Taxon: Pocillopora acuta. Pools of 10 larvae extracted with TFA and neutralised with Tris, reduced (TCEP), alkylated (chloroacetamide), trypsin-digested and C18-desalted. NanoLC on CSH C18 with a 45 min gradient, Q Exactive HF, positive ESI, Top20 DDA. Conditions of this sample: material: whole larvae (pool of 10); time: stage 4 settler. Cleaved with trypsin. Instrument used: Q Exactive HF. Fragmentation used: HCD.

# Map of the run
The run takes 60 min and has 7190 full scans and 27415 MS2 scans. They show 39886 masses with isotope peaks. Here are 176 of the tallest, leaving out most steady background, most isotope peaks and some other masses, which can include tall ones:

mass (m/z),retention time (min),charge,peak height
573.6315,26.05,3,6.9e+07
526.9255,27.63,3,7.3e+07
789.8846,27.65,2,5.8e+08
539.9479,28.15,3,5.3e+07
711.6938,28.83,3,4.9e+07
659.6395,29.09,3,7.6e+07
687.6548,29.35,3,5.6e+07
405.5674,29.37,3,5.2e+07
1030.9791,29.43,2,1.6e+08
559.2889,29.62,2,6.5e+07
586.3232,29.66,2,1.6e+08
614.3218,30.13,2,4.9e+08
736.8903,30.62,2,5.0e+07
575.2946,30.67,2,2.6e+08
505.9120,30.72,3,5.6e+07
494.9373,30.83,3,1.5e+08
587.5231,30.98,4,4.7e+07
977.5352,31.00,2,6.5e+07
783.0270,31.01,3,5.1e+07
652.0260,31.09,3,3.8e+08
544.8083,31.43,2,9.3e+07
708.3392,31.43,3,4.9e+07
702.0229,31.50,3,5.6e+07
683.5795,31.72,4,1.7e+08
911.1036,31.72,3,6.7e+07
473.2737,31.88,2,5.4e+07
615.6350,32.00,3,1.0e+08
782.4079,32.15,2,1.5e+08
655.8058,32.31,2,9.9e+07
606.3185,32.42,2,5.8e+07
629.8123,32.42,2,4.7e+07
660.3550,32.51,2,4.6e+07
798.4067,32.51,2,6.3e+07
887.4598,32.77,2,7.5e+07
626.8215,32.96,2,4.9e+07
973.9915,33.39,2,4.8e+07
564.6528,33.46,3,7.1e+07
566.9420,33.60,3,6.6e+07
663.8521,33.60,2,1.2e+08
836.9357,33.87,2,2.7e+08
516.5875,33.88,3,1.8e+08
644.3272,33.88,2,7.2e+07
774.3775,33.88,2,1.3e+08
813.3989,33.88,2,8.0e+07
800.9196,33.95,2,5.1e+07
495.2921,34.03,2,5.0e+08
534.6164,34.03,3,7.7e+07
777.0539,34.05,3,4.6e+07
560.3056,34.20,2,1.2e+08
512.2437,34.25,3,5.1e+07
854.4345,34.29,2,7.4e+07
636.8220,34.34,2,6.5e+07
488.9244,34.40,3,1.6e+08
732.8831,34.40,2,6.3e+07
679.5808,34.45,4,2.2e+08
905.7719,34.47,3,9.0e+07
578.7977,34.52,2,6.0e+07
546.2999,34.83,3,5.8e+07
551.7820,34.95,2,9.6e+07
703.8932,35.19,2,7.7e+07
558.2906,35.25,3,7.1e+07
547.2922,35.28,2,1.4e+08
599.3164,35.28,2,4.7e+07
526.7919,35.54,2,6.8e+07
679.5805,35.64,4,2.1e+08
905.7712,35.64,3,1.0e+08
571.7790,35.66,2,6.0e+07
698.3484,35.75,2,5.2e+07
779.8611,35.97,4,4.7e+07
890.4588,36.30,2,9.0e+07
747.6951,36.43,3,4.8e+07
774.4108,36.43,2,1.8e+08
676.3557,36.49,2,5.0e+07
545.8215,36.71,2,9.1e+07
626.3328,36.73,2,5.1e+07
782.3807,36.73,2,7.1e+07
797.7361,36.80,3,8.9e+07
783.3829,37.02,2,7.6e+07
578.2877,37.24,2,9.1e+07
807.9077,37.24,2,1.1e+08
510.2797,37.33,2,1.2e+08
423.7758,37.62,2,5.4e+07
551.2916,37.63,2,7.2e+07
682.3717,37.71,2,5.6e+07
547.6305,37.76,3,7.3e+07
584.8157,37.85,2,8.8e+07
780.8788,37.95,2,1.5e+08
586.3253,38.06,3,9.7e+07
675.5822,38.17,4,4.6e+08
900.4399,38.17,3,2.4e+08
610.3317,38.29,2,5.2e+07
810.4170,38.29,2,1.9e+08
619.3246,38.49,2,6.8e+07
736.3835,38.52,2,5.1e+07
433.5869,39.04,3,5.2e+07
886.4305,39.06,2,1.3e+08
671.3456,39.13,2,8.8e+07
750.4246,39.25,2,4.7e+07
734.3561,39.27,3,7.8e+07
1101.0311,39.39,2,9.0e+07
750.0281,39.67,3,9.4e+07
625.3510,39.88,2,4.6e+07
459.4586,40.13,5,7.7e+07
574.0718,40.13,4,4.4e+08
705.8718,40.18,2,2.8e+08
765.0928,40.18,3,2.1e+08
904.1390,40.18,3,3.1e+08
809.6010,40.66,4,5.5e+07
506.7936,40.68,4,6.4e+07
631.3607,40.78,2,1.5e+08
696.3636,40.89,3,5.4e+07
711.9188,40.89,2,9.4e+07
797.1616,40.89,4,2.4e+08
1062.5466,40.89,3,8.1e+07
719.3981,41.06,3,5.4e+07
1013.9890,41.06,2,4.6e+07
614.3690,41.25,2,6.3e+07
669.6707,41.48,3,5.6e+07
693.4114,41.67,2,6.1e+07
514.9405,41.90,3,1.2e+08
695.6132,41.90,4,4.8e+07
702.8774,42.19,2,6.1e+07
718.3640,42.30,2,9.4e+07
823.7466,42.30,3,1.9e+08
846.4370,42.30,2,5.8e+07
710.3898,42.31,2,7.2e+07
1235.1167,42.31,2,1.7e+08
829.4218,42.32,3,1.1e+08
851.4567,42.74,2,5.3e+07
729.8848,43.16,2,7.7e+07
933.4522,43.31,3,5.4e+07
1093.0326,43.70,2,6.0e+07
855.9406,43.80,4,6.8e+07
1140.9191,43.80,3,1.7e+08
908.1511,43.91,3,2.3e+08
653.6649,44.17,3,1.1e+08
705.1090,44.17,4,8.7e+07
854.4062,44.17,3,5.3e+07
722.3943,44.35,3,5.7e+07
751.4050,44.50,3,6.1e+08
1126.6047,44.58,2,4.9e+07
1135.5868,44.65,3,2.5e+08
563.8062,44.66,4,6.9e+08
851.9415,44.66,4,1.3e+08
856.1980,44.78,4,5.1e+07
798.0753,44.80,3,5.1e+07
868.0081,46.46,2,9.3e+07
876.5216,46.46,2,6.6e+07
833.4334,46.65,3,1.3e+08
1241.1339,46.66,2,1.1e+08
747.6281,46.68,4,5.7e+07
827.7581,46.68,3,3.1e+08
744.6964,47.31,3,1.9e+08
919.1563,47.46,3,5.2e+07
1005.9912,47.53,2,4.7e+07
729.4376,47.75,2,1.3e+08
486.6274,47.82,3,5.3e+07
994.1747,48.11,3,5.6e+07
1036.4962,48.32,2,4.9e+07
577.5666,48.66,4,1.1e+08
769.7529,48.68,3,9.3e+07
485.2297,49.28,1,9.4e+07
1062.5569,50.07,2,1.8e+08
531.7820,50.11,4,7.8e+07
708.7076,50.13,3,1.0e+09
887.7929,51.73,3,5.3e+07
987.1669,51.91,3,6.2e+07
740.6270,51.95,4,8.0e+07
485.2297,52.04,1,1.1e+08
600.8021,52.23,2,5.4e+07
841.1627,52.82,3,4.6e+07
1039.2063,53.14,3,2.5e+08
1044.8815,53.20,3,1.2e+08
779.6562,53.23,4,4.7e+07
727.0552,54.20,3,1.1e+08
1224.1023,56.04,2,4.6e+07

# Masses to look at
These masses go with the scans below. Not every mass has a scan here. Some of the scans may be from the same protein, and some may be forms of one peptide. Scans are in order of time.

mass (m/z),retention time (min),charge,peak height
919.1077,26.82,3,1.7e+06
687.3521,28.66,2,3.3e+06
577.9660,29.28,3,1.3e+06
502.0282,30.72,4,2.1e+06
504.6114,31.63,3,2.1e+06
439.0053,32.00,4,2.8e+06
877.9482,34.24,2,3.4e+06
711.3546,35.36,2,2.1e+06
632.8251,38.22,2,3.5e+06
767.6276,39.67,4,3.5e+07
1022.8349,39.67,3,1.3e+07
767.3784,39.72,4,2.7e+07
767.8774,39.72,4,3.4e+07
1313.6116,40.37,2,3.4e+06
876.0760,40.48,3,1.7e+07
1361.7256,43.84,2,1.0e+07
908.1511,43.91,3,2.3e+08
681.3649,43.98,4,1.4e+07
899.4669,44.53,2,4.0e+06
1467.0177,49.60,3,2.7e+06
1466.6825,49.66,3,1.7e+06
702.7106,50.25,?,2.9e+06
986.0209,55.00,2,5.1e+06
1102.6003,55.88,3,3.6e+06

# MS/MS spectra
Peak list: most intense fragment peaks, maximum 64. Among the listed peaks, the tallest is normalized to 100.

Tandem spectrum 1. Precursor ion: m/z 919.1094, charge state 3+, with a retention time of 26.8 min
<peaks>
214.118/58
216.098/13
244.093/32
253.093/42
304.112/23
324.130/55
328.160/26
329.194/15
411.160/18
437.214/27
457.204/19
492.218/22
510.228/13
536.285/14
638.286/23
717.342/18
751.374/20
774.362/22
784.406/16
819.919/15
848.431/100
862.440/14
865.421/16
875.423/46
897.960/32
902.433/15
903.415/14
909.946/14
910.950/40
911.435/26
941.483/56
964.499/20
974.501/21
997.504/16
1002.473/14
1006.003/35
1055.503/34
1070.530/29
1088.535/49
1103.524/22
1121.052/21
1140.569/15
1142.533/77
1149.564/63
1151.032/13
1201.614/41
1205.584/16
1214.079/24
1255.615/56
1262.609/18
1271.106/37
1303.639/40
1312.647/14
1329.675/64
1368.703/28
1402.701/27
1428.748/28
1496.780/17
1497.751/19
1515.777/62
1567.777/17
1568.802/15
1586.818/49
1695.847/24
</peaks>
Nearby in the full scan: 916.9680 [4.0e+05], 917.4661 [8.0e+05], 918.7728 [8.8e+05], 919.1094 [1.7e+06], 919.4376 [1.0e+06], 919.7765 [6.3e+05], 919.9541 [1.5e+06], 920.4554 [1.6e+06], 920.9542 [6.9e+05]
Annotation:
y3+ +PGR	329.194
y9+	1055.503
y10+ +S	1142.533
y11+ +I	1255.615
y12+ +I	1368.703
y13+ +Q	1496.780
y14+ +A	1567.777
y14++	784.406
y15++ +A	819.919
y16+ +G	1695.847
y16++	848.431
y17++ +V	897.960
y18++ +S	941.483
y19++ +E	1006.003
y20++ +E	1070.530
y21++ +T	1121.052
y22++ +G	1149.564
y23++ +E	1214.079
y24++ +N	1271.106
b2+ +NV	214.118
b3+ +N	328.160
b4+ +E	457.204
y19-NH3++	997.504
y22-H2O++	1140.569
y23-NH3++	1205.584
y24-NH3++	1262.609
b18-H2O++	909.946
int(NE-CO)	216.098
int(NE)	244.093
Sequence: NVNEGTEESVGAAQIISHPQYNSPGR selected as M+1
Certainty: confident
Protein: Peptidase S1 domain-containing protein (pdam_00011234, A0A3M6U6H2, Pocillopora damicornis)

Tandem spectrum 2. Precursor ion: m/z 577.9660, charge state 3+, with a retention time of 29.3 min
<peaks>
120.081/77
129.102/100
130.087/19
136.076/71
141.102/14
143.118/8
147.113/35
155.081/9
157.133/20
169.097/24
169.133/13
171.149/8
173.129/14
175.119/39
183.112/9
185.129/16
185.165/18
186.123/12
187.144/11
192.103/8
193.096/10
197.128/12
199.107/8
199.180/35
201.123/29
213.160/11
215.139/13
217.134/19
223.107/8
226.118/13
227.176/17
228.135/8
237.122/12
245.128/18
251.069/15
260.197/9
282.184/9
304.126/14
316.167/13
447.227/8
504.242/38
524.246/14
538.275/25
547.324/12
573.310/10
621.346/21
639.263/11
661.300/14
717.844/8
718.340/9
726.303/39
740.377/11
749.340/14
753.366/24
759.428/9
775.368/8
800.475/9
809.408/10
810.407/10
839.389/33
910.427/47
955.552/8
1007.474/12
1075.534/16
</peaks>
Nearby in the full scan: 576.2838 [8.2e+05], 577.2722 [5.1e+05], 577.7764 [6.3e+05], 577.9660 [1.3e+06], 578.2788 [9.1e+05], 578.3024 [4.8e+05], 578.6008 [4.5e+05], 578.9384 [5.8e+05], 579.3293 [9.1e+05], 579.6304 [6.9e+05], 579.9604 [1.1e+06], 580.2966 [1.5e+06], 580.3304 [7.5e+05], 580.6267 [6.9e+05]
Annotation:
y1+ +R	175.119
y6+	749.340
y9+ +PTK	1075.534
y9++	538.275
y11++ +MD	661.300
y12++ +I	717.844
y13++ +A	753.366
b2+ +LL	227.176
a2+	199.180
y12++ 13C	718.340
Sequence: LLAIMDPTKSETEQR
Certainty: probable
Protein: Peroxidase (pdam_00000345, A0A3M6UJ75, Pocillopora damicornis)

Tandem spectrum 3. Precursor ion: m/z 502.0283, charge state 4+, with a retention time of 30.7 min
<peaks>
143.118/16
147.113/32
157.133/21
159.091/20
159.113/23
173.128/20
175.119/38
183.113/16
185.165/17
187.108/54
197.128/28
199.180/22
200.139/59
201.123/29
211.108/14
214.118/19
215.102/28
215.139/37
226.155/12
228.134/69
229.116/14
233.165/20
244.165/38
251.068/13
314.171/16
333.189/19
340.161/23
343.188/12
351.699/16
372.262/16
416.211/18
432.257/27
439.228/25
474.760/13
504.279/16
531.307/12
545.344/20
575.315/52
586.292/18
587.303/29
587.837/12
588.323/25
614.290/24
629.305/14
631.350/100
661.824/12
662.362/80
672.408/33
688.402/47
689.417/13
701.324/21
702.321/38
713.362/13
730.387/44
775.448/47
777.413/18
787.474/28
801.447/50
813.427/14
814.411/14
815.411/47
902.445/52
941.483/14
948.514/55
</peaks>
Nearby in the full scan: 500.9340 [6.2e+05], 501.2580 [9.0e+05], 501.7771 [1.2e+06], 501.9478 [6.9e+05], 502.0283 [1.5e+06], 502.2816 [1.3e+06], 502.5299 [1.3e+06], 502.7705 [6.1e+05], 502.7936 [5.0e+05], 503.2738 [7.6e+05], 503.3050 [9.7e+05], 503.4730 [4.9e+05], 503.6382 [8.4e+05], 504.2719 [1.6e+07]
Annotation:
y1+ +K	147.113
y2+ +P	244.165
y3+ +K	372.262
y6+ +SNV	672.408
y7+ +E	801.447
y8+ +F	948.514
y8++	474.760
y9++ +L	531.307
y10++ +N	588.323
b7+	730.387
y2-H2O+	226.155
b6-NH3+	614.290
b7-NH3+	713.362
Sequence: YKPAGNVVNLFESNVKPK selected as M+1
Certainty: confident
Protein: Uncharacterized protein (pdam_00009102, A0A3M6V377, Pocillopora damicornis)

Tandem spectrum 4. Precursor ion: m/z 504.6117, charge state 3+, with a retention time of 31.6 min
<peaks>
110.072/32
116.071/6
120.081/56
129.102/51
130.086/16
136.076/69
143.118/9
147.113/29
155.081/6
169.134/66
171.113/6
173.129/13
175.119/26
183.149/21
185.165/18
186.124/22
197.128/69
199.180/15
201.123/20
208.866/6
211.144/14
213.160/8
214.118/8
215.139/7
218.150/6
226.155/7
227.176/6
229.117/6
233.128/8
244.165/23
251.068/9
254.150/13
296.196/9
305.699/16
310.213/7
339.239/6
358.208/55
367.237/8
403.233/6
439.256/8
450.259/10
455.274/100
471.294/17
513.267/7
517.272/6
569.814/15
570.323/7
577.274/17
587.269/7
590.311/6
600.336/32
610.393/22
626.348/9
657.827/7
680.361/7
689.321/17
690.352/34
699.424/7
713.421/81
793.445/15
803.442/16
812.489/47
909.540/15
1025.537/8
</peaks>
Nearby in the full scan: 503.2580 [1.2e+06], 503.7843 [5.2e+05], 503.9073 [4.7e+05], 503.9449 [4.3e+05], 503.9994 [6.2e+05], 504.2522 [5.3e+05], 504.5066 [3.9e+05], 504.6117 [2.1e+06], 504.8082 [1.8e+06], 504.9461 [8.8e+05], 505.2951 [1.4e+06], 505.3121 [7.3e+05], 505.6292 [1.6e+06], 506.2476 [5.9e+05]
Annotation:
y1+ +K	147.113
y2+ +A	218.150
y9+	1025.537
y9++	513.267
y10++ +L	569.814
y12+++ +PL	450.259
y1-H2O+	129.102
y1-NH3+	130.086
y2-NH3+	201.123
a2+	233.128
imm. H	110.072
imm. Y	136.076
Sequence: YPLLSDLNHQIAK
Certainty: probable
Protein: thioredoxin-dependent peroxiredoxin (PMEA_00033463, A0AAU9W5N1, Pocillopora meandrina)
Looks chimeric with: VPVIELPGGK [z=2] - b2+ 197.128, b3+ 296.196, y4+ 358.208, y5+ 471.294, y6+ 600.336, y7+ 713.421, y8+ 812.489, y9+ 909.540

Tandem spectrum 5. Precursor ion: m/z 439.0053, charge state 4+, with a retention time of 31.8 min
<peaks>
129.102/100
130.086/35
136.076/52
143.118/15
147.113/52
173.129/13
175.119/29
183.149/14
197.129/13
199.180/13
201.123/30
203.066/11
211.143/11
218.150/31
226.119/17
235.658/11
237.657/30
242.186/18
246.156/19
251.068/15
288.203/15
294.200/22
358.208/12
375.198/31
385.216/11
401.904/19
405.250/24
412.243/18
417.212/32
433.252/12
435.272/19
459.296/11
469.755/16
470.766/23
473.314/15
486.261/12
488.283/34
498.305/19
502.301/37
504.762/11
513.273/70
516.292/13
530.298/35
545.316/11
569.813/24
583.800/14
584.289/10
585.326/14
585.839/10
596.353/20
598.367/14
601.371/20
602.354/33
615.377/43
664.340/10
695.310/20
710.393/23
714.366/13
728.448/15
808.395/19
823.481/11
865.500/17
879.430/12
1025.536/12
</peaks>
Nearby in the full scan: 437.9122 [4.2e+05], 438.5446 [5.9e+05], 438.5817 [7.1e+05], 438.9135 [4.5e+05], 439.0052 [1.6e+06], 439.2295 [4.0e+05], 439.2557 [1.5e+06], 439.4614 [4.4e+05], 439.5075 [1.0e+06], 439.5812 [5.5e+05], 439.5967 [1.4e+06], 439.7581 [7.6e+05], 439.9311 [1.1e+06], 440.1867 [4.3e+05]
Against scan 4, this peptide measures about 241.18 Da heavier. Shared peaks include that scan's y1+, y2+, y9+, y9++ and y10++.
Annotation:
y1+ +K	147.113
y2+ +A	218.150
y4+ +QI	459.296
y5+ +H	596.353
y6+ +N	710.393
y7+ +L	823.481
y7++	412.243
y8++ +D	469.755
y9+ +S	1025.536
y9++	513.273
y10++ +L	569.813
b2+ +LK	242.186
b3+ +Y	405.250
b4+ +P	502.301
y1-H2O+	129.102
y1-NH3+	130.086
y2-NH3+	201.123
y9-NH3++	504.762
b5-NH3+	598.367
imm. Y	136.076
Sequence: LKYPLLSDLNHQIAK
Certainty: confident
Protein: thioredoxin-dependent peroxiredoxin (PMEA_00033463, A0AAU9W5N1, Pocillopora meandrina)

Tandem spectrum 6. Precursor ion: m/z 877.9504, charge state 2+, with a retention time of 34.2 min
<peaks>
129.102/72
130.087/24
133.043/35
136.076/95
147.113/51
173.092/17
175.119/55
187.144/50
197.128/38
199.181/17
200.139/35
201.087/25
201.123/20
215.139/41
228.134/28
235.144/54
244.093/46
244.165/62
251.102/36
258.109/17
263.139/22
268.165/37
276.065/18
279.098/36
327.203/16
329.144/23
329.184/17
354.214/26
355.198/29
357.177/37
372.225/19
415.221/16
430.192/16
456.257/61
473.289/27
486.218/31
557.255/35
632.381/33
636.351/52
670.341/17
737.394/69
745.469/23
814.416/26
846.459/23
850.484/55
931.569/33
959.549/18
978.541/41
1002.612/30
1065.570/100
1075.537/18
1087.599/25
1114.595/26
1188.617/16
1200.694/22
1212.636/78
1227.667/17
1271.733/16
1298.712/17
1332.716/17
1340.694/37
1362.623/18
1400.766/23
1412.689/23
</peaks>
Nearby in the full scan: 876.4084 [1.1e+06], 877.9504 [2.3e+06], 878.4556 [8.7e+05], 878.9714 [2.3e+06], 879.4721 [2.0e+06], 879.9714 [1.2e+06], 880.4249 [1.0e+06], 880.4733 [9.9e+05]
Annotation:
y1+ +K	147.113
y2+ +P	244.165
y3+ +Q	372.225
y5+ +FI	632.381
y6+ +I	745.469
y8+ +SV	931.569
y9+ +A	1002.612
y12+ +DNT	1332.716
b2+ +VY	263.139
y1-H2O+	129.102
y1-NH3+	130.087
y3-H2O+	354.214
y3-NH3+	355.198
a2+	235.144
imm. C(cam)	133.043
imm. Y	136.076
Sequence: VYC(cam)DNTASVIFIQPK
Certainty: probable
Protein: Peroxidase (pdam_00000345, A0A3M6UJ75, Pocillopora damicornis)

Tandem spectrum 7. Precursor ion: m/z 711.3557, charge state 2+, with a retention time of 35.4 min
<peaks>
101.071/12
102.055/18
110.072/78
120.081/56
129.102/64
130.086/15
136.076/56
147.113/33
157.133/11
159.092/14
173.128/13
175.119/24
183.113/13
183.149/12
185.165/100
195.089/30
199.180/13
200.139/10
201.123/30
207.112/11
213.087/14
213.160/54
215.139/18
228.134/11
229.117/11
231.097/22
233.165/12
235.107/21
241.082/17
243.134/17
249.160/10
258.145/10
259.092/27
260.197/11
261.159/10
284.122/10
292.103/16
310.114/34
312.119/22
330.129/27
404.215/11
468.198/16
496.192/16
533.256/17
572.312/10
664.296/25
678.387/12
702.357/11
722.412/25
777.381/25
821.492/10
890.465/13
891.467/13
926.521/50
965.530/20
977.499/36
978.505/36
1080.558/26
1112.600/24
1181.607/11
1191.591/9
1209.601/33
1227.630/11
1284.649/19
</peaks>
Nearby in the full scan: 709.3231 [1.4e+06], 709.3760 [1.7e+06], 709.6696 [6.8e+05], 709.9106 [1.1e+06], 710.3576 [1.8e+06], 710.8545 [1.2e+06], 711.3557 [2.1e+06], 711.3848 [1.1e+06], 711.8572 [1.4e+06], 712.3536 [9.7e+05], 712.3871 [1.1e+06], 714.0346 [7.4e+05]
Annotation:
y1+ +R	175.119
y7+	926.521
y8+ +W	1112.600
y9+ +D	1227.630
y10+ +G	1284.649
b2+ +HG	195.089
b3+ +D	310.114
b4+ +W	496.192
b3-H2O+	292.103
a4+	468.198
prec-H2O++	702.357
imm. Q	101.071
imm. H	110.072
imm. W	159.092
Sequence: HGDWPWQVQLR
Certainty: confident
Protein: Peptidase S1 domain-containing protein (pdam_00011234, A0A3M6U6H2, Pocillopora damicornis)

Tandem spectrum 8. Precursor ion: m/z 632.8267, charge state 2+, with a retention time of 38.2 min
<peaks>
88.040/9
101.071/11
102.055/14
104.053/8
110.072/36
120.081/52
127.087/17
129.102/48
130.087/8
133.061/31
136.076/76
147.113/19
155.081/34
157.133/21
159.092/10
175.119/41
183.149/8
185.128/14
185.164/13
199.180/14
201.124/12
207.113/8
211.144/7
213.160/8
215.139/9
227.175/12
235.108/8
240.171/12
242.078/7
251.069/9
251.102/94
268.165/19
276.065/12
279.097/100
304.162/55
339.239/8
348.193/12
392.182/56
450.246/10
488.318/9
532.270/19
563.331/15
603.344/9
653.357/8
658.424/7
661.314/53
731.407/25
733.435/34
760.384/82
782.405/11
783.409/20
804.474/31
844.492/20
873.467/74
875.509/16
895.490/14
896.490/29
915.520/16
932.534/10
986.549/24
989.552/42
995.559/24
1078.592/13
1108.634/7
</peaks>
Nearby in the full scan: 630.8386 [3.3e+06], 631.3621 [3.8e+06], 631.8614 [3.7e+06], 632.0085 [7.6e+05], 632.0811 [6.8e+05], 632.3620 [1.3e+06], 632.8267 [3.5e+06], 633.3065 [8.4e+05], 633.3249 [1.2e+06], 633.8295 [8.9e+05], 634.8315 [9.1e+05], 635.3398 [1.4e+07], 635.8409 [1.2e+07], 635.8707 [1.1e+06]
Annotation:
y1+ +R	175.119
y2+ +E	304.162
y4+ +LD	532.270
y5+ +E	661.314
y6+ +V	760.384
y7+ +L	873.467
y8+ +L	986.549
b2+ +DY	279.097
b3+ +L	392.182
a1+	88.040
a2+	251.102
int(LV-CO)	185.164
int(LL-CO)	199.180
int(LV)	213.160
int(LL)	227.175
imm. E	102.055
imm. Y	136.076
Sequence: DYLLVELDER
Certainty: confident
Protein: Glutaredoxin-2, mitochondrial (pdam_00015247, A0A3M6UI22, Pocillopora damicornis)

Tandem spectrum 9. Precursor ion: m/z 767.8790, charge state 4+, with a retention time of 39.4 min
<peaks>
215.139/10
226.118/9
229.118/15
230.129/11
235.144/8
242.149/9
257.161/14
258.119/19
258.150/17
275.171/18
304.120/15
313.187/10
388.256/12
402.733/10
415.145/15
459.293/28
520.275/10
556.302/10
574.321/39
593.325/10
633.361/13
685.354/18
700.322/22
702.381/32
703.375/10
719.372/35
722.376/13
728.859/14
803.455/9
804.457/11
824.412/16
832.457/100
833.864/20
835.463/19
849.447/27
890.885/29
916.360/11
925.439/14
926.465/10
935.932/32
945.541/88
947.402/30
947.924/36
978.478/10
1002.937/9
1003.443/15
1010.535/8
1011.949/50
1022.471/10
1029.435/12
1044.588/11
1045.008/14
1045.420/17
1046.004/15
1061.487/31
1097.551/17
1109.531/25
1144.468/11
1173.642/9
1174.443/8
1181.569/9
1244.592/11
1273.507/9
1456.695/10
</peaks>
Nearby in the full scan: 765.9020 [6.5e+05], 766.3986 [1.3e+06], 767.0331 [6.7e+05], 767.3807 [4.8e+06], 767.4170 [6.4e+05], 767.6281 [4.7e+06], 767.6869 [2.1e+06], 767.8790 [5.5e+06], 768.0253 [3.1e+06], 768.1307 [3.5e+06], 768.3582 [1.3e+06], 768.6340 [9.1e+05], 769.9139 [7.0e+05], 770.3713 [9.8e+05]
Annotation:
y2+ +QK	275.171
y3+ +L	388.256
y4+ +A	459.293
y5+ +D	574.321
y6+ +Q	702.381
y7+ +F	849.447
y15++	890.885
y17++ +EL	1011.949
y18++ +V	1061.487
b4+	313.187
b7+ +KDY	719.372
b8+ +L	832.457
b9+ +L	945.541
b11+ +VE	1173.642
b19++	1045.008
b20++ +E	1109.531
y2-H2O+	257.161
y6-NH3+	685.354
y17-H2O++	1002.937
y17-NH3++	1003.443
a8+	804.457
int(VE)	229.118
int(LQ)	242.149
int(LKDY)	520.275
Sequence: AAGLKDYLLVELDERDDGDEFQDALQK selected as M+2
Certainty: confident
Protein: Glutaredoxin-2, mitochondrial (pdam_00015247, A0A3M6UI22, Pocillopora damicornis)

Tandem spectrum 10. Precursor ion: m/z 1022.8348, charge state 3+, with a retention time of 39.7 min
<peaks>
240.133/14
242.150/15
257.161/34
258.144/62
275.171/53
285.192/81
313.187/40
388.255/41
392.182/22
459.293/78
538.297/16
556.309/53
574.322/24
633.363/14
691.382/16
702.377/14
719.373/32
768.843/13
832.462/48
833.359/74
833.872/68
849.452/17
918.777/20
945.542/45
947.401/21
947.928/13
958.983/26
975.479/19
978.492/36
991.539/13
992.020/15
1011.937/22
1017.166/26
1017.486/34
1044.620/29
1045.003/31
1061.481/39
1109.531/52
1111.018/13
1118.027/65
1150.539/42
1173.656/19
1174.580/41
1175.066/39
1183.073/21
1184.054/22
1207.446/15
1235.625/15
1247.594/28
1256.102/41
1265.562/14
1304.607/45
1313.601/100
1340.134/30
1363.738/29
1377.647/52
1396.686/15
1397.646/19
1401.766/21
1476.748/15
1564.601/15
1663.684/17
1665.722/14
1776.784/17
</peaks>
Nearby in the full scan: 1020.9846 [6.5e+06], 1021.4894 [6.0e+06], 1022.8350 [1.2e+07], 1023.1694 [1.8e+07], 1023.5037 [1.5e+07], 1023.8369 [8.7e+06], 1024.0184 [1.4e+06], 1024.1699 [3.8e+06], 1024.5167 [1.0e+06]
Annotation:
y2+ +QK	275.171
y3+ +L	388.255
y4+ +A	459.293
y5+ +D	574.322
y6+ +Q	702.377
y7+ +F	849.452
y8+ +E	978.492
y10+ +GD	1150.539
y11+ +D	1265.562
y13++ +RD	768.843
y14+ +E	1665.722
y14++	833.359
y17++ +ELD	1011.937
y18++ +V	1061.481
y19++ +L	1118.027
y20++ +L	1174.580
y21++ +Y	1256.102
y22++ +D	1313.601
y23++ +K	1377.647
y25+++ +GL	975.479
b4+	313.187
b6+ +KD	556.309
b7+ +Y	719.373
b8+ +L	832.462
b9+ +L	945.542
b10+ +V	1044.620
b11+ +E	1173.656
b13+ +LD	1401.766
b17++	958.983
b19++ +GD	1045.003
b20++ +E	1109.531
b21++ +F	1183.073
b23++ +QD	1304.607
b24++ +A	1340.134
b25++ +L	1396.686
y2-H2O+	257.161
y2-NH3+	258.144
y21-NH3++	1247.594
b6-H2O+	538.297
a4+	285.192
a7+	691.382
prec-NH3+++	1017.166
int(LQ)	242.150
int(DYL)	392.182
Sequence: AAGLKDYLLVELDERDDGDEFQDALQK
Certainty: confident
Protein: Glutaredoxin-2, mitochondrial (pdam_00015247, A0A3M6UI22, Pocillopora damicornis)

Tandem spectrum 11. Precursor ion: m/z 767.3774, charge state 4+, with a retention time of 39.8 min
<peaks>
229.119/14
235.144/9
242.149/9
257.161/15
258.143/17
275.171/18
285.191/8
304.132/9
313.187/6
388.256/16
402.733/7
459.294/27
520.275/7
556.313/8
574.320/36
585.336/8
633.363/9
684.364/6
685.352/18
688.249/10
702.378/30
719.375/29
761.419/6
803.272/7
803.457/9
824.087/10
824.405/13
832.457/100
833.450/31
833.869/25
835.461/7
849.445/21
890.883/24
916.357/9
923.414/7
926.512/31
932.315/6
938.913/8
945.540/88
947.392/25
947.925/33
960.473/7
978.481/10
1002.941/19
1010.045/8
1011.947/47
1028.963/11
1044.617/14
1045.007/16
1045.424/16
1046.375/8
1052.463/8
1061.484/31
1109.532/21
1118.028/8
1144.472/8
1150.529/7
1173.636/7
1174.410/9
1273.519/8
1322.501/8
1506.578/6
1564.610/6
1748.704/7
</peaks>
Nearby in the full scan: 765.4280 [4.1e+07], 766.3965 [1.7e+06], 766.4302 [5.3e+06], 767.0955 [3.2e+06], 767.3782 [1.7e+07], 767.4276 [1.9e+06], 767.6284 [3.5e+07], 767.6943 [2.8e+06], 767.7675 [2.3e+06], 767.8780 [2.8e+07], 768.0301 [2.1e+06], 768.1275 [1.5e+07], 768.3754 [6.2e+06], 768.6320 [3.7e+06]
Same neutral mass as scan 10, in a different charge state and at about the same time. Shared peaks include scan 10's y5+, y6+, y7+, y8+, y10+, y17++, y18++ and y19++.
Annotation:
y2+ +QK	275.171
y3+ +L	388.256
y4+ +A	459.294
y5+ +D	574.320
y6+ +Q	702.378
y7+ +F	849.445
y8+ +E	978.481
y10+ +GD	1150.529
y15++	890.883
y17++ +EL	1011.947
y18++ +V	1061.484
y19++ +L	1118.028
b4+	313.187
b6+ +KD	556.313
b7+ +Y	719.375
b8+ +L	832.457
b9+ +L	945.540
b10+ +V	1044.617
b19++	1045.007
b20++ +E	1109.532
y2-H2O+	257.161
y2-NH3+	258.143
y6-H2O+	684.364
y6-NH3+	685.352
y8-H2O+	960.473
y16-NH3++	938.913
y17-H2O++	1002.941
a4+	285.191
int(VE)	229.119
int(LQ)	242.149
int(LKDY)	520.275
Sequence: AAGLKDYLLVELDERDDGDEFQDALQK
Certainty: confident
Protein: Glutaredoxin-2, mitochondrial (pdam_00015247, A0A3M6UI22, Pocillopora damicornis)

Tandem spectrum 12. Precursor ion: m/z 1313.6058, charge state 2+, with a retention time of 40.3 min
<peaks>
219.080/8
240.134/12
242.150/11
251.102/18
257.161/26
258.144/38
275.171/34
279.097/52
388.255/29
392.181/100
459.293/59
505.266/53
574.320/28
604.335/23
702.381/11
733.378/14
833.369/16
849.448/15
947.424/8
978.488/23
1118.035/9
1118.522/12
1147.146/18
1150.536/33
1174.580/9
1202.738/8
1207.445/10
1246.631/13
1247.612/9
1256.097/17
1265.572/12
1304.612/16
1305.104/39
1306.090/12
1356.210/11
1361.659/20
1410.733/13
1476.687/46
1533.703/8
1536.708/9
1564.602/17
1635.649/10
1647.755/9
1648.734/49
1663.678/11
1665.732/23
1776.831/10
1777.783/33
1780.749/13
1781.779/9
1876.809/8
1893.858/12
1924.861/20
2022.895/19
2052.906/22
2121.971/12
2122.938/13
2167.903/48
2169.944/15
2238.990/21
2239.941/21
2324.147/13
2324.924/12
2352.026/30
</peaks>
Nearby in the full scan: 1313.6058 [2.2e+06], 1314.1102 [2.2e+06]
Against scan 11, the neutral mass is about 440.28 Da lighter. Shared peaks include that scan's y3+, y4+, y5+, y6+, y7+, y8+, y10+ and y19++. Moved by the same mass: that scan's b7+ to 279.097 (b2+ here), b8+ to 392.181 (b3+ here), b9+ to 505.266 (b4+ here), b10+ to 604.335 (b5+ here).
Annotation:
y2+ +QK	275.171
y3+ +L	388.255
y4+ +A	459.293
y5+ +D	574.320
y6+ +Q	702.381
y7+ +F	849.448
y8+ +E	978.488
y10+ +GD	1150.536
y11+ +D	1265.572
y13+ +RD	1536.708
y14+ +E	1665.732
y14++	833.369
y15+ +D	1780.749
y16+ +L	1893.858
y16++	947.424
y17+ +E	2022.895
y18+ +V	2121.971
y19++ +L	1118.035
y20++ +L	1174.580
y21++ +Y	1256.097
b2+ +DY	279.097
b3+ +L	392.181
b4+ +L	505.266
b5+ +V	604.335
b6+ +E	733.378
b10+	1246.631
b11+ +D	1361.659
b12+ +D	1476.687
b13+ +G	1533.703
b14+ +D	1648.734
b15+ +E	1777.783
b16+ +F	1924.861
b17+ +Q	2052.906
b18+ +D	2167.903
b19+ +A	2238.990
b20+ +L	2352.026
y2-H2O+	257.161
y2-NH3+	258.144
y16-NH3+	1876.809
a2+	251.102
prec-H2O++	1304.612
prec-NH3++	1305.104
int(LQ)	242.150
Sequence: DYLLVELDERDDGDEFQDALQK
Certainty: confident
Protein: Glutaredoxin-2, mitochondrial (pdam_00015247, A0A3M6UI22, Pocillopora damicornis)

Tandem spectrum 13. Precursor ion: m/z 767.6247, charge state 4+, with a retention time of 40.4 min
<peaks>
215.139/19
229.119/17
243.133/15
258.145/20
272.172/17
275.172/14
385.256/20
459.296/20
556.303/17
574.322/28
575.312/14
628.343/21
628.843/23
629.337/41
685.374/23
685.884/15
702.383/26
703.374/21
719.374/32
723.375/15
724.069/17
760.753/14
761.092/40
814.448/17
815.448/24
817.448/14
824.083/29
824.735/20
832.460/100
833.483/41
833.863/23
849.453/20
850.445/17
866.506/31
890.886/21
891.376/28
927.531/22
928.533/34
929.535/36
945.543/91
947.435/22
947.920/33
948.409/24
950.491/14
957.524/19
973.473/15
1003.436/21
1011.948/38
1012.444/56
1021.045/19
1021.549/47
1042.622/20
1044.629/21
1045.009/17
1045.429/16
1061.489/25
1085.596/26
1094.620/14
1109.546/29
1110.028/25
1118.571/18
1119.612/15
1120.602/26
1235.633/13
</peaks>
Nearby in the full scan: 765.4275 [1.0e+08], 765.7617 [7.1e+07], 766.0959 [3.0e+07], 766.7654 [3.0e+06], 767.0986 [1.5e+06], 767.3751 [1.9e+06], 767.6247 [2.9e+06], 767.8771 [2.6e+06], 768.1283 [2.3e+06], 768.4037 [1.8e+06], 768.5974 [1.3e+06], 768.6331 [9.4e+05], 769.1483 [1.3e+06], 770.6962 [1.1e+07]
Annotation:
y2+ +QK	275.172
y4+ +AL	459.296
y5+ +D	574.322
y6+ +Q	702.383
y7+ +F	849.453
y15++	890.886
y16++ +L	947.435
y17++ +E	1011.948
y18++ +V	1061.489
b6+	556.303
b7+ +Y	719.374
b8+ +L	832.460
b9+ +L	945.543
b10+ +V	1044.629
b19++	1045.009
b20++ +E	1109.546
y2-NH3+	258.145
y17-NH3++	1003.436
b8-H2O+	814.448
b9-H2O+	927.531
b8-H2O+ 13C	815.448
b9-H2O+ 13C	928.533
b9-H2O+ 13C2	929.535
y17++ 13C	1012.444
Sequence: AAGLKDYLLVELDERDDGDEFQDALQK selected as M+1
Certainty: likely
Close rivals: AAGLKDYLLVELDERDDGDEFQ(deam)DALQK - unlikely
Protein: Glutaredoxin-2, mitochondrial (pdam_00015247, A0A3M6UI22, Pocillopora damicornis)

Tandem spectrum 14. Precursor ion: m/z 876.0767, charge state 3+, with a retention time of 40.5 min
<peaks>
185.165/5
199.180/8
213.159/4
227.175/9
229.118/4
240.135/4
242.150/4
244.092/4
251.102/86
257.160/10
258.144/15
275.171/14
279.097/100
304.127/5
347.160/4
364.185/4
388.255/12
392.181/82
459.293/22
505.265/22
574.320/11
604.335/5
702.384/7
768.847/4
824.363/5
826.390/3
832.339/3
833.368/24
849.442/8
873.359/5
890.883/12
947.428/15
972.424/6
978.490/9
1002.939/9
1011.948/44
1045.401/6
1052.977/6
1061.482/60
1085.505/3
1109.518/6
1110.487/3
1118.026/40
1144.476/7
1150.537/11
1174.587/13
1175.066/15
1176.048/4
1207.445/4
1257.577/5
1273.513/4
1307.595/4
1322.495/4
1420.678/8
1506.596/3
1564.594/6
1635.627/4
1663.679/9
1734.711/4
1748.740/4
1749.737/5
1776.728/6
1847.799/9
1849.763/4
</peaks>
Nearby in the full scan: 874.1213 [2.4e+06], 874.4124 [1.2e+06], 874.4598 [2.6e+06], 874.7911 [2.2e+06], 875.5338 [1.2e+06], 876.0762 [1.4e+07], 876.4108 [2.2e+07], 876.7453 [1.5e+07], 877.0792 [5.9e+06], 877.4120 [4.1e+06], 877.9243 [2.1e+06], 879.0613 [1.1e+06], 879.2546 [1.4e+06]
Same neutral mass as scan 12, at another charge and at about the same time. Shared peaks include scan 12's y5+, y6+, y7+, y8+, y10+, y14++, y16++ and y19++.
Annotation:
y2+ +QK	275.171
y3+ +L	388.255
y4+ +A	459.293
y5+ +D	574.320
y6+ +Q	702.384
y7+ +F	849.442
y8+ +E	978.490
y10+ +GD	1150.537
y13++ +RDD	768.847
y14++ +E	833.368
y15++ +D	890.883
y16++ +L	947.428
y17++ +E	1011.948
y18++ +V	1061.482
y19++ +L	1118.026
b2+ +DY	279.097
b3+ +L	392.181
b4+ +L	505.265
b5+ +V	604.335
y2-H2O+	257.160
y2-NH3+	258.144
y14-H2O++	824.363
y17-H2O++	1002.939
y18-NH3++	1052.977
y19-NH3++	1109.518
a2+	251.102
a3+	364.185
int(LV-CO)	185.165
int(LL-CO)	199.180
int(LV)	213.159
int(LL)	227.175
int(VE)	229.118
int(LQ)	242.150
int(QD)	244.092
Sequence: DYLLVELDERDDGDEFQDALQK
Certainty: confident
Protein: Glutaredoxin-2, mitochondrial (pdam_00015247, A0A3M6UI22, Pocillopora damicornis)

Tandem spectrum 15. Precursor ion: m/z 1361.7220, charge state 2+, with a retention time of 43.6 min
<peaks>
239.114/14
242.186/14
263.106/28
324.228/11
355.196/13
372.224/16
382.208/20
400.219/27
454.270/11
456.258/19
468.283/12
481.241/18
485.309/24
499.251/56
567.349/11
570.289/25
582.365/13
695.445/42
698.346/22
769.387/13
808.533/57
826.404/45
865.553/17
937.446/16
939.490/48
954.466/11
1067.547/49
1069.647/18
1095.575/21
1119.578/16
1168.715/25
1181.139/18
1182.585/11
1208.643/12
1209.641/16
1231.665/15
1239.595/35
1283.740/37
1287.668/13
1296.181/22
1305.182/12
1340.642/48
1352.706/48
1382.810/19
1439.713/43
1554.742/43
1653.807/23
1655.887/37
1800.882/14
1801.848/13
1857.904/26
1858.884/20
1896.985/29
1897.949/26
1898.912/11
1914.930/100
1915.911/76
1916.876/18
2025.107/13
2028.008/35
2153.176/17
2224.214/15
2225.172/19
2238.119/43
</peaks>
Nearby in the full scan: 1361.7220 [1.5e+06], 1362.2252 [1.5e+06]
Annotation:
y4+	499.251
y5+ +A	570.289
y6+ +Q	698.346
y7+ +A	769.387
y8+ +G	826.404
y9+ +Q	954.466
y10+ +L	1067.547
y11+ +D	1182.585
y12+ +G	1239.595
y13+ +T	1340.642
y14+ +V	1439.713
y15+ +D	1554.742
y16+ +V	1653.807
y17+ +F	1800.882
y18+ +G	1857.904
y19+ +G	1914.930
y20+ +I	2028.008
y22+ +PL	2238.119
y22++	1119.578
y26++	1305.182
b2+ +IK	242.186
b5+ +VGS	485.309
b6+ +P	582.365
b7+ +L	695.445
b8+ +I	808.533
b9+ +G	865.553
b11+ +GF	1069.647
b12+ +V	1168.715
b13+ +D	1283.740
b14+ +V	1382.810
b17+ +TGD	1655.887
b21+	2025.107
b22+ +Q	2153.176
b23+ +A	2224.214
b24++ +H	1181.139
b25++ +T	1231.665
b26++ +E	1296.181
y4-H2O+	481.241
y9-NH3+	937.446
b3-NH3+	324.228
b5-NH3+	468.283
b26-NH3++	1287.668
prec-H2O++	1352.706
int(HT)	239.114
int(GSPL)	355.196
int(KVGS)	372.224
Sequence: IKVGSPLIGGFVDVTGDLQGAQAHTEL
Certainty: likely

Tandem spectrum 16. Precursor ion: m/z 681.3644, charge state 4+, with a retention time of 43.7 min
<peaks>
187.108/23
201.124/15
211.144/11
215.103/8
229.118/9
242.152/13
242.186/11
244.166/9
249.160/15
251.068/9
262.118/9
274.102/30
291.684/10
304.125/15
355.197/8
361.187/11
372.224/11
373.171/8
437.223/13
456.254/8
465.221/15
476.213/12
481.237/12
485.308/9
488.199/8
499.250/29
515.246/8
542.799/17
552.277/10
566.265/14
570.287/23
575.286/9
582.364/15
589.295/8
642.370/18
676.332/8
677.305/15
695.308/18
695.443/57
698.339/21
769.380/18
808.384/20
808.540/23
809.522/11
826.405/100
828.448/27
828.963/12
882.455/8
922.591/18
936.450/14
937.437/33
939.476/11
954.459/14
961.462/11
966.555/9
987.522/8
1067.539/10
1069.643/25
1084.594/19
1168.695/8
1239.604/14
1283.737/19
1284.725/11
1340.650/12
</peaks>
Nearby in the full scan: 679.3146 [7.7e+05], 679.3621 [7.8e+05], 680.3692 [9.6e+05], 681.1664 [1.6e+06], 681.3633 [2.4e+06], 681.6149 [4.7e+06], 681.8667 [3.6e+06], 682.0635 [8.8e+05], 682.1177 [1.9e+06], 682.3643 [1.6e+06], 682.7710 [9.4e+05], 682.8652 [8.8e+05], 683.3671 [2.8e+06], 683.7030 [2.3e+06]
Annotation:
y4+	499.250
y5+ +A	570.287
y6+ +Q	698.339
y7+ +A	769.380
y8+ +G	826.405
y9+ +Q	954.459
y10+ +L	1067.539
y12+ +GD	1239.604
y13+ +T	1340.650
b2+ +IK	242.186
b5+ +VGS	485.308
b6+ +P	582.364
b6++	291.684
b7+ +L	695.443
b8+ +I	808.540
b11+ +GGF	1069.643
b12+ +V	1168.695
b13+ +D	1283.737
b13++	642.370
b17++	828.448
y4-H2O+	481.237
y5-H2O+	552.277
y8-H2O+	808.384
y9-H2O+	936.450
y9-NH3+	937.437
int(VD-CO)	187.108
int(VT)	201.124
int(PL)	211.144
int(VD)	215.103
int(DL)	229.118
int(LQ)	242.152
int(GGF)	262.118
int(TGD)	274.102
int(GSPL)	355.197
int(GGFV)	361.187
int(KVGS)	372.224
int(DVTG)	373.171
Sequence: IKVGSPLIGGFVDVTGDLQGAQAHTEL
Certainty: likely

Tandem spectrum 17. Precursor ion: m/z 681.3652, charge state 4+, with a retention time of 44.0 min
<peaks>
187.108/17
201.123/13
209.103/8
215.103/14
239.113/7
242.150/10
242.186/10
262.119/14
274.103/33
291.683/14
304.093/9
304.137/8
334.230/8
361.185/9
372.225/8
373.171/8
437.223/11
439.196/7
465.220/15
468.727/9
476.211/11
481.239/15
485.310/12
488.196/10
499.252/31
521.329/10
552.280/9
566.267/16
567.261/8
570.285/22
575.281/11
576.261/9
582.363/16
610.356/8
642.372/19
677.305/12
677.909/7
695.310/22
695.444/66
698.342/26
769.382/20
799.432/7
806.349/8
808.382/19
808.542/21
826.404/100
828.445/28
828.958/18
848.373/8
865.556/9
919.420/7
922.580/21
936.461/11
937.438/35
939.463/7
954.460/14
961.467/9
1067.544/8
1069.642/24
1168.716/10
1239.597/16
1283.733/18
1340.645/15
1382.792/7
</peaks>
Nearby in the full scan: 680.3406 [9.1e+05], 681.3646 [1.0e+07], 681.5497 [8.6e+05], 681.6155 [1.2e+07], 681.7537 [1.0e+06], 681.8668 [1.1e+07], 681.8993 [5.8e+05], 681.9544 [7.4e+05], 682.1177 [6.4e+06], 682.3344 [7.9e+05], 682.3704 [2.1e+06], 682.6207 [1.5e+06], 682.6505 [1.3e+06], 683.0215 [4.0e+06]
Annotation:
y4+	499.252
y5+ +A	570.285
y6+ +Q	698.342
y7+ +A	769.382
y8+ +G	826.404
y9+ +Q	954.460
y10+ +L	1067.544
y12+ +GD	1239.597
y13+ +T	1340.645
b2+ +IK	242.186
b5+ +VGS	485.310
b6+ +P	582.363
b6++	291.683
b7+ +L	695.444
b8+ +I	808.542
b9+ +G	865.556
b10+ +G	922.580
b11+ +F	1069.642
b12+ +V	1168.716
b13+ +D	1283.733
b13++	642.372
b14+ +V	1382.792
b17++ +TGD	828.445
y4-H2O+	481.239
y5-H2O+	552.280
y8-H2O+	808.382
y9-H2O+	936.461
y9-NH3+	937.438
y9-H2O++	468.727
int(VD-CO)	187.108
int(VT)	201.123
int(AH)	209.103
int(VD)	215.103
int(HT)	239.113
int(LQ)	242.150
int(GGF)	262.119
int(TGD)	274.103
int(GGFV)	361.185
int(KVGS)	372.225
int(DVTG)	373.171
int(AHTE)	439.196
Sequence: IKVGSPLIGGFVDVTGDLQGAQAHTEL
Certainty: likely

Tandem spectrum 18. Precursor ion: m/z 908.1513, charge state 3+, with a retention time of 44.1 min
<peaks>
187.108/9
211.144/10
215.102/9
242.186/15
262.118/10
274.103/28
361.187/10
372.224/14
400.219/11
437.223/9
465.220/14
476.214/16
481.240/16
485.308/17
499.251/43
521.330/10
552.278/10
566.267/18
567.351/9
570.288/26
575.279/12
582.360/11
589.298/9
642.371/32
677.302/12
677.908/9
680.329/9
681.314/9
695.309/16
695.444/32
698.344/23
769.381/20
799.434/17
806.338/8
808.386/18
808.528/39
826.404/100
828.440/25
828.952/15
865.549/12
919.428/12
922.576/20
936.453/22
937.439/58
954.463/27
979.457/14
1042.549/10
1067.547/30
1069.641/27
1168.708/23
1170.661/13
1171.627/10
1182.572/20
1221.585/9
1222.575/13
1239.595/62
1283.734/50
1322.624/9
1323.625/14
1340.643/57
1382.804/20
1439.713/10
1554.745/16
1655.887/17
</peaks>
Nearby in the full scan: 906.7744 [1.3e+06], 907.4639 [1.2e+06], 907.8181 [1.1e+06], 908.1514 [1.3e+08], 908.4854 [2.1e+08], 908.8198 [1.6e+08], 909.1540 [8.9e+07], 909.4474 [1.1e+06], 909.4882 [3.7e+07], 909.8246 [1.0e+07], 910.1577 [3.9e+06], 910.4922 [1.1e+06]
Annotation:
y4+	499.251
y5+ +A	570.288
y6+ +Q	698.344
y7+ +A	769.381
y8+ +G	826.404
y9+ +Q	954.463
y10+ +L	1067.547
y11+ +D	1182.572
y12+ +G	1239.595
y13+ +T	1340.643
y14+ +V	1439.713
y15+ +D	1554.745
b2+ +IK	242.186
b5+ +VGS	485.308
b6+ +P	582.360
b7+ +L	695.444
b8+ +I	808.528
b9+ +G	865.549
b10+ +G	922.576
b11+ +F	1069.641
b12+ +V	1168.708
b13+ +D	1283.734
b13++	642.371
b14+ +V	1382.804
b17+ +TGD	1655.887
y4-H2O+	481.240
y5-H2O+	552.278
y6-H2O+	680.329
y6-NH3+	681.314
y9-H2O+	936.453
y9-NH3+	937.439
y12-H2O+	1221.585
y12-NH3+	1222.575
y13-H2O+	1322.624
y13-NH3+	1323.625
int(VD-CO)	187.108
int(PL)	211.144
int(VD)	215.102
int(GGF)	262.118
int(TGD)	274.103
int(GGFV)	361.187
int(KVGS)	372.224
Sequence: IKVGSPLIGGFVDVTGDLQGAQAHTEL
Certainty: likely

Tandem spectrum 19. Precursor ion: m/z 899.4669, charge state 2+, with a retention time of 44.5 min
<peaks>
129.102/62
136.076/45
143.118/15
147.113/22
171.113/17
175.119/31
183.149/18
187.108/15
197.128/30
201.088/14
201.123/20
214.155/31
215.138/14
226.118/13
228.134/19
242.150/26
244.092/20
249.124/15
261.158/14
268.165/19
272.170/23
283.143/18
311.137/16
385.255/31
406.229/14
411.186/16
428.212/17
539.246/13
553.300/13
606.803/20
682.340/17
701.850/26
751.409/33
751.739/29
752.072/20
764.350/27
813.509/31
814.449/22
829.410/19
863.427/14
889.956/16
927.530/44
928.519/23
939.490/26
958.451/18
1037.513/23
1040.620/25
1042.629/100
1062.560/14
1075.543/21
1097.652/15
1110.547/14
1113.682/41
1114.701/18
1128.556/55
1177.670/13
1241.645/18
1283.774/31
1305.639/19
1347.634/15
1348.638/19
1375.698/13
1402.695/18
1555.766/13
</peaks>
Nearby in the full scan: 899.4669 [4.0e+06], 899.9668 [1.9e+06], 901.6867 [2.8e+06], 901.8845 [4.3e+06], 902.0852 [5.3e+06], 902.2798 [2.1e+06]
Annotation:
y1+ +K	147.113
y4+ +TSA	406.229
y6+ +FE	682.340
y7+ +F	829.410
y8+ +E	958.451
y10+ +GL	1128.556
y11+ +L	1241.645
y14+ +ADQ	1555.766
b2+ +QL	242.150
b4+ +AD	428.212
y1-H2O+	129.102
y2-NH3+	201.123
y10-H2O+	1110.547
b4-NH3+	411.186
b5-NH3+	539.246
a2+	214.155
prec-H2O++	889.956
Sequence: QLADQLGLEFFETSAK selected as M+1
Certainty: probable

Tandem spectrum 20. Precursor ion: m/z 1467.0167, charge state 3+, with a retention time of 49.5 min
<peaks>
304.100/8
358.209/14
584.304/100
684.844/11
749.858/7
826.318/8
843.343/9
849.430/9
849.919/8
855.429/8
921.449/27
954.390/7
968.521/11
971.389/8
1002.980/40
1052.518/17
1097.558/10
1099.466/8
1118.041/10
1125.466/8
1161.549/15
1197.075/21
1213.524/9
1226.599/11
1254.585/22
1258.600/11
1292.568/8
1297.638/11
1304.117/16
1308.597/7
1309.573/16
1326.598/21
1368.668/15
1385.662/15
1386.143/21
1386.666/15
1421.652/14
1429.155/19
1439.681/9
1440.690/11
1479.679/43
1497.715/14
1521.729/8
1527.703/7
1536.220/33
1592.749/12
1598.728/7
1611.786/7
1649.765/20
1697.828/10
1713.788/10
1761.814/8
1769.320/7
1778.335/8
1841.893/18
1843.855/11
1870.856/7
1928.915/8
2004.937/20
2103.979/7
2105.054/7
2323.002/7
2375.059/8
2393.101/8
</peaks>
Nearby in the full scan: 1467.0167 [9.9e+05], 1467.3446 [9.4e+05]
Annotation:
y3+ +NPK	358.209
y5+ +PE	584.304
y7+ +RD	855.429
y8+ +L	968.521
y9+ +E	1097.558
y10+ +E	1226.599
y11+ +A	1297.638
y12+ +A	1368.668
y12++	684.844
y13+ +E	1497.715
y15+ +SL	1697.828
y15++	849.430
y17+ +GS	1841.893
y17++	921.449
y18++ +Y	1002.980
y19+ +V	2103.979
y19++	1052.518
y20++ +M	1118.041
y21++ +S	1161.549
y22++ +A	1197.075
y23++ +D	1254.585
y24++ +V	1304.117
y25++ +Y	1385.662
y26++ +S	1429.155
y27++ +T	1479.679
y28++ +I	1536.220
y29++ +I	1592.749
y30++ +N	1649.765
y34++	1870.856
b8+	843.343
b9+ +Q	971.389
b10+ +Q	1099.466
b11+ +N	1213.524
b12+ +I	1326.598
b13+ +I	1439.681
b18+	2004.937
b22+	2393.101
y28-NH3++	1527.703
y32-NH3++	1769.320
b8-NH3+	826.318
b9-NH3+	954.390
b12-H2O+	1308.597
b12-NH3+	1309.573
b13-H2O+	1421.652
b22-H2O+	2375.059
b13+ 13C	1440.690
Sequence: ALQDDNGEQQNIITSYVDASMVYGSSLEAAEELRDPENPK selected as M+2
Certainty: confident
Protein: Peroxidase (pdam_00000345, A0A3M6UJ75, Pocillopora damicornis)

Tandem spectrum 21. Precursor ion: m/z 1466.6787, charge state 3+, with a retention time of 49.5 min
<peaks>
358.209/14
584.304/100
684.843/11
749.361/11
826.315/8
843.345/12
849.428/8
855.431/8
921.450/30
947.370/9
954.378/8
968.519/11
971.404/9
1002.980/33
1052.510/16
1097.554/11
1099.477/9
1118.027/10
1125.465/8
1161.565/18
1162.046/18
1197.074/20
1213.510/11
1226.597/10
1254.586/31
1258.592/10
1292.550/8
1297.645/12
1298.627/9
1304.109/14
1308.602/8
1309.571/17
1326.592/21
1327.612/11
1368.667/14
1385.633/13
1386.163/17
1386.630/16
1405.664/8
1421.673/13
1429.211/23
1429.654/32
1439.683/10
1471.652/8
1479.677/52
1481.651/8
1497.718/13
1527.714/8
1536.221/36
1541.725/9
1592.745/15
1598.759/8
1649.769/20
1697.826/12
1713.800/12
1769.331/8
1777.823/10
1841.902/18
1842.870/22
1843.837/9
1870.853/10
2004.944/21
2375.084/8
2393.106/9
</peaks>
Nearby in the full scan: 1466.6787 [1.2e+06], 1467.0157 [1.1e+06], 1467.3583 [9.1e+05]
Annotation:
y3+ +NPK	358.209
y5+ +PE	584.304
y7+ +RD	855.431
y8+ +L	968.519
y9+ +E	1097.554
y10+ +E	1226.597
y11+ +A	1297.645
y12+ +A	1368.667
y12++	684.843
y13+ +E	1497.718
y13++	749.361
y15+ +SL	1697.826
y15++	849.428
y17+ +GS	1841.902
y17++	921.450
y18++ +Y	1002.980
y19++ +V	1052.510
y20++ +M	1118.027
y21++ +S	1161.565
y22++ +A	1197.074
y23++ +D	1254.586
y24++ +V	1304.109
y25++ +Y	1385.633
y27++ +TS	1479.677
y28++ +I	1536.221
y29++ +I	1592.745
y30++ +N	1649.769
y31++ +Q	1713.800
y32++ +Q	1777.823
y34++ +GE	1870.853
b8+	843.345
b9+ +Q	971.404
b10+ +Q	1099.477
b11+ +N	1213.510
b12+ +I	1326.592
b13+ +I	1439.683
b18+	2004.944
b22+	2393.106
y28-NH3++	1527.714
y32-NH3++	1769.331
b8-NH3+	826.315
b9-NH3+	954.378
b12-H2O+	1308.602
b12-NH3+	1309.571
b13-H2O+	1421.673
b22-H2O+	2375.084
Sequence: ALQDDNGEQQNIITSYVDASMVYGSSLEAAEELRDPENPK selected as M+1
Certainty: confident
Protein: Peroxidase (pdam_00000345, A0A3M6UJ75, Pocillopora damicornis)

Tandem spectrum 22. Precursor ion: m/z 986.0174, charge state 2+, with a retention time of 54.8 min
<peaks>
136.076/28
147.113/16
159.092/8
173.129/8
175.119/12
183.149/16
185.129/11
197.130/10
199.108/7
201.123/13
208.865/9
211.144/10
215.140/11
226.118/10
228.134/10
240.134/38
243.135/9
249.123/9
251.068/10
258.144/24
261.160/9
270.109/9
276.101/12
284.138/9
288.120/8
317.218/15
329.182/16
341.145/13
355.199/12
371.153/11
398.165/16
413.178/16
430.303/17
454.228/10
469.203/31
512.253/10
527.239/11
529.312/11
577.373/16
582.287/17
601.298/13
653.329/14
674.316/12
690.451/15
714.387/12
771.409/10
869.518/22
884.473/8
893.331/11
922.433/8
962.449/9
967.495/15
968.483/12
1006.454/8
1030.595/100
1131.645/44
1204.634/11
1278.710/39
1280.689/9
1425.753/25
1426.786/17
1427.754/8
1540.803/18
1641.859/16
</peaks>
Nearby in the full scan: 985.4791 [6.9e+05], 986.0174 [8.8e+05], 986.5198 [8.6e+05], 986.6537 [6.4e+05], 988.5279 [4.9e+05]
Annotation:
y1+ +K	147.113
y3+ +GI	317.218
y4+ +L	430.303
y5+ +F	577.373
y6+ +L	690.451
y9+ +PQD	1030.595
y10+ +T	1131.645
y11+ +F	1278.710
y13+ +DF	1540.803
y14+ +T	1641.859
b2+ +SI	201.123
a2+	173.129
int(PQD)	341.145
int(PQDL)	454.228
int(PQDLF)	601.298
int(PQDLFL)	714.387
Sequence: SIETDFFTPQDLFLGIK
Certainty: probable
Protein: Peroxidase (pdam_00000345, A0A3M6UJ75, Pocillopora damicornis)

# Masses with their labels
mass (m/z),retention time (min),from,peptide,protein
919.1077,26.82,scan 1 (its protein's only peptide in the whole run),NVNEGTEESVGAAQIISHPQYNSPGR selected as M+1,Peptidase S1 domain-containing protein (A0A3M6U6H2) (rests on one peptide)
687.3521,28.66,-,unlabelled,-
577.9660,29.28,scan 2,LLAIMDPTKSETEQR,Peroxidase (A0A3M6UJ75)
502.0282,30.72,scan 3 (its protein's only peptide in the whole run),YKPAGNVVNLFESNVKPK selected as M+1,Uncharacterized protein (A0A3M6V377) (rests on one peptide)
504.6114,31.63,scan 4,YPLLSDLNHQIAK,thioredoxin-dependent peroxiredoxin (A0AAU9W5N1)
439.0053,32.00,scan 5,LKYPLLSDLNHQIAK,thioredoxin-dependent peroxiredoxin (A0AAU9W5N1)
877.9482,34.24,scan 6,VYC(cam)DNTASVIFIQPK,Peroxidase (A0A3M6UJ75)
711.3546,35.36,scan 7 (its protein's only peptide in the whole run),HGDWPWQVQLR,Peptidase S1 domain-containing protein (A0A3M6U6H2) (rests on one peptide)
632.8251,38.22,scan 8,DYLLVELDER,"Glutaredoxin-2, mitochondrial (A0A3M6UI22)"
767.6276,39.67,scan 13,AAGLKDYLLVELDERDDGDEFQDALQK selected as M+1 (modification uncertain),"Glutaredoxin-2, mitochondrial (A0A3M6UI22)"
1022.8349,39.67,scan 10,AAGLKDYLLVELDERDDGDEFQDALQK,"Glutaredoxin-2, mitochondrial (A0A3M6UI22)"
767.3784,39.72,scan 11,AAGLKDYLLVELDERDDGDEFQDALQK,"Glutaredoxin-2, mitochondrial (A0A3M6UI22)"
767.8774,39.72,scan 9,AAGLKDYLLVELDERDDGDEFQDALQK selected as M+2,"Glutaredoxin-2, mitochondrial (A0A3M6UI22)"
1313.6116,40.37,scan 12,DYLLVELDERDDGDEFQDALQK,"Glutaredoxin-2, mitochondrial (A0A3M6UI22)"
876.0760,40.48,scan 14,DYLLVELDERDDGDEFQDALQK,"Glutaredoxin-2, mitochondrial (A0A3M6UI22)"
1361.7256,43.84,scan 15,IKVGSPLIGGFVDVTGDLQGAQAHTEL (uncertain),-
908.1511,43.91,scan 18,IKVGSPLIGGFVDVTGDLQGAQAHTEL (uncertain),-
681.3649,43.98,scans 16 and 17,IKVGSPLIGGFVDVTGDLQGAQAHTEL (uncertain),-
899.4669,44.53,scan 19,QLADQLGLEFFETSAK selected as M+1,-
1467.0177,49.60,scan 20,ALQDDNGEQQNIITSYVDASMVYGSSLEAAEELRDPENPK selected as M+2,Peroxidase (A0A3M6UJ75)
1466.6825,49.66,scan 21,ALQDDNGEQQNIITSYVDASMVYGSSLEAAEELRDPENPK selected as M+1,Peroxidase (A0A3M6UJ75)
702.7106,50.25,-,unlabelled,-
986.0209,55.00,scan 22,SIETDFFTPQDLFLGIK,Peroxidase (A0A3M6UJ75)
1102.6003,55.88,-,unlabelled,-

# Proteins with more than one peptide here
- Scans 1 and 7: 2 peptides of Peptidase S1 domain-containing protein (pdam_00011234, A0A3M6U6H2, Pocillopora damicornis). These scans cover residues 25-50 and 558-568 of its 784 residues.
- Scans 2, 6, 20, 21 and 22: 4 peptides of Peroxidase (pdam_00000345, A0A3M6UJ75, Pocillopora damicornis). These scans cover residues 198-252, 413-429 and 594-608 of its 698 residues.
- Scans 4 and 5: 2 peptides of thioredoxin-dependent peroxiredoxin (PMEA_00033463, A0AAU9W5N1, Pocillopora meandrina). These scans cover residues 70-84 of its 178 residues.
- Scans 8, 9, 10, 11, 12, 13 and 14: 3 peptides of Glutaredoxin-2, mitochondrial (pdam_00015247, A0A3M6UI22, Pocillopora damicornis). These scans cover residues 69-95 of its 137 residues.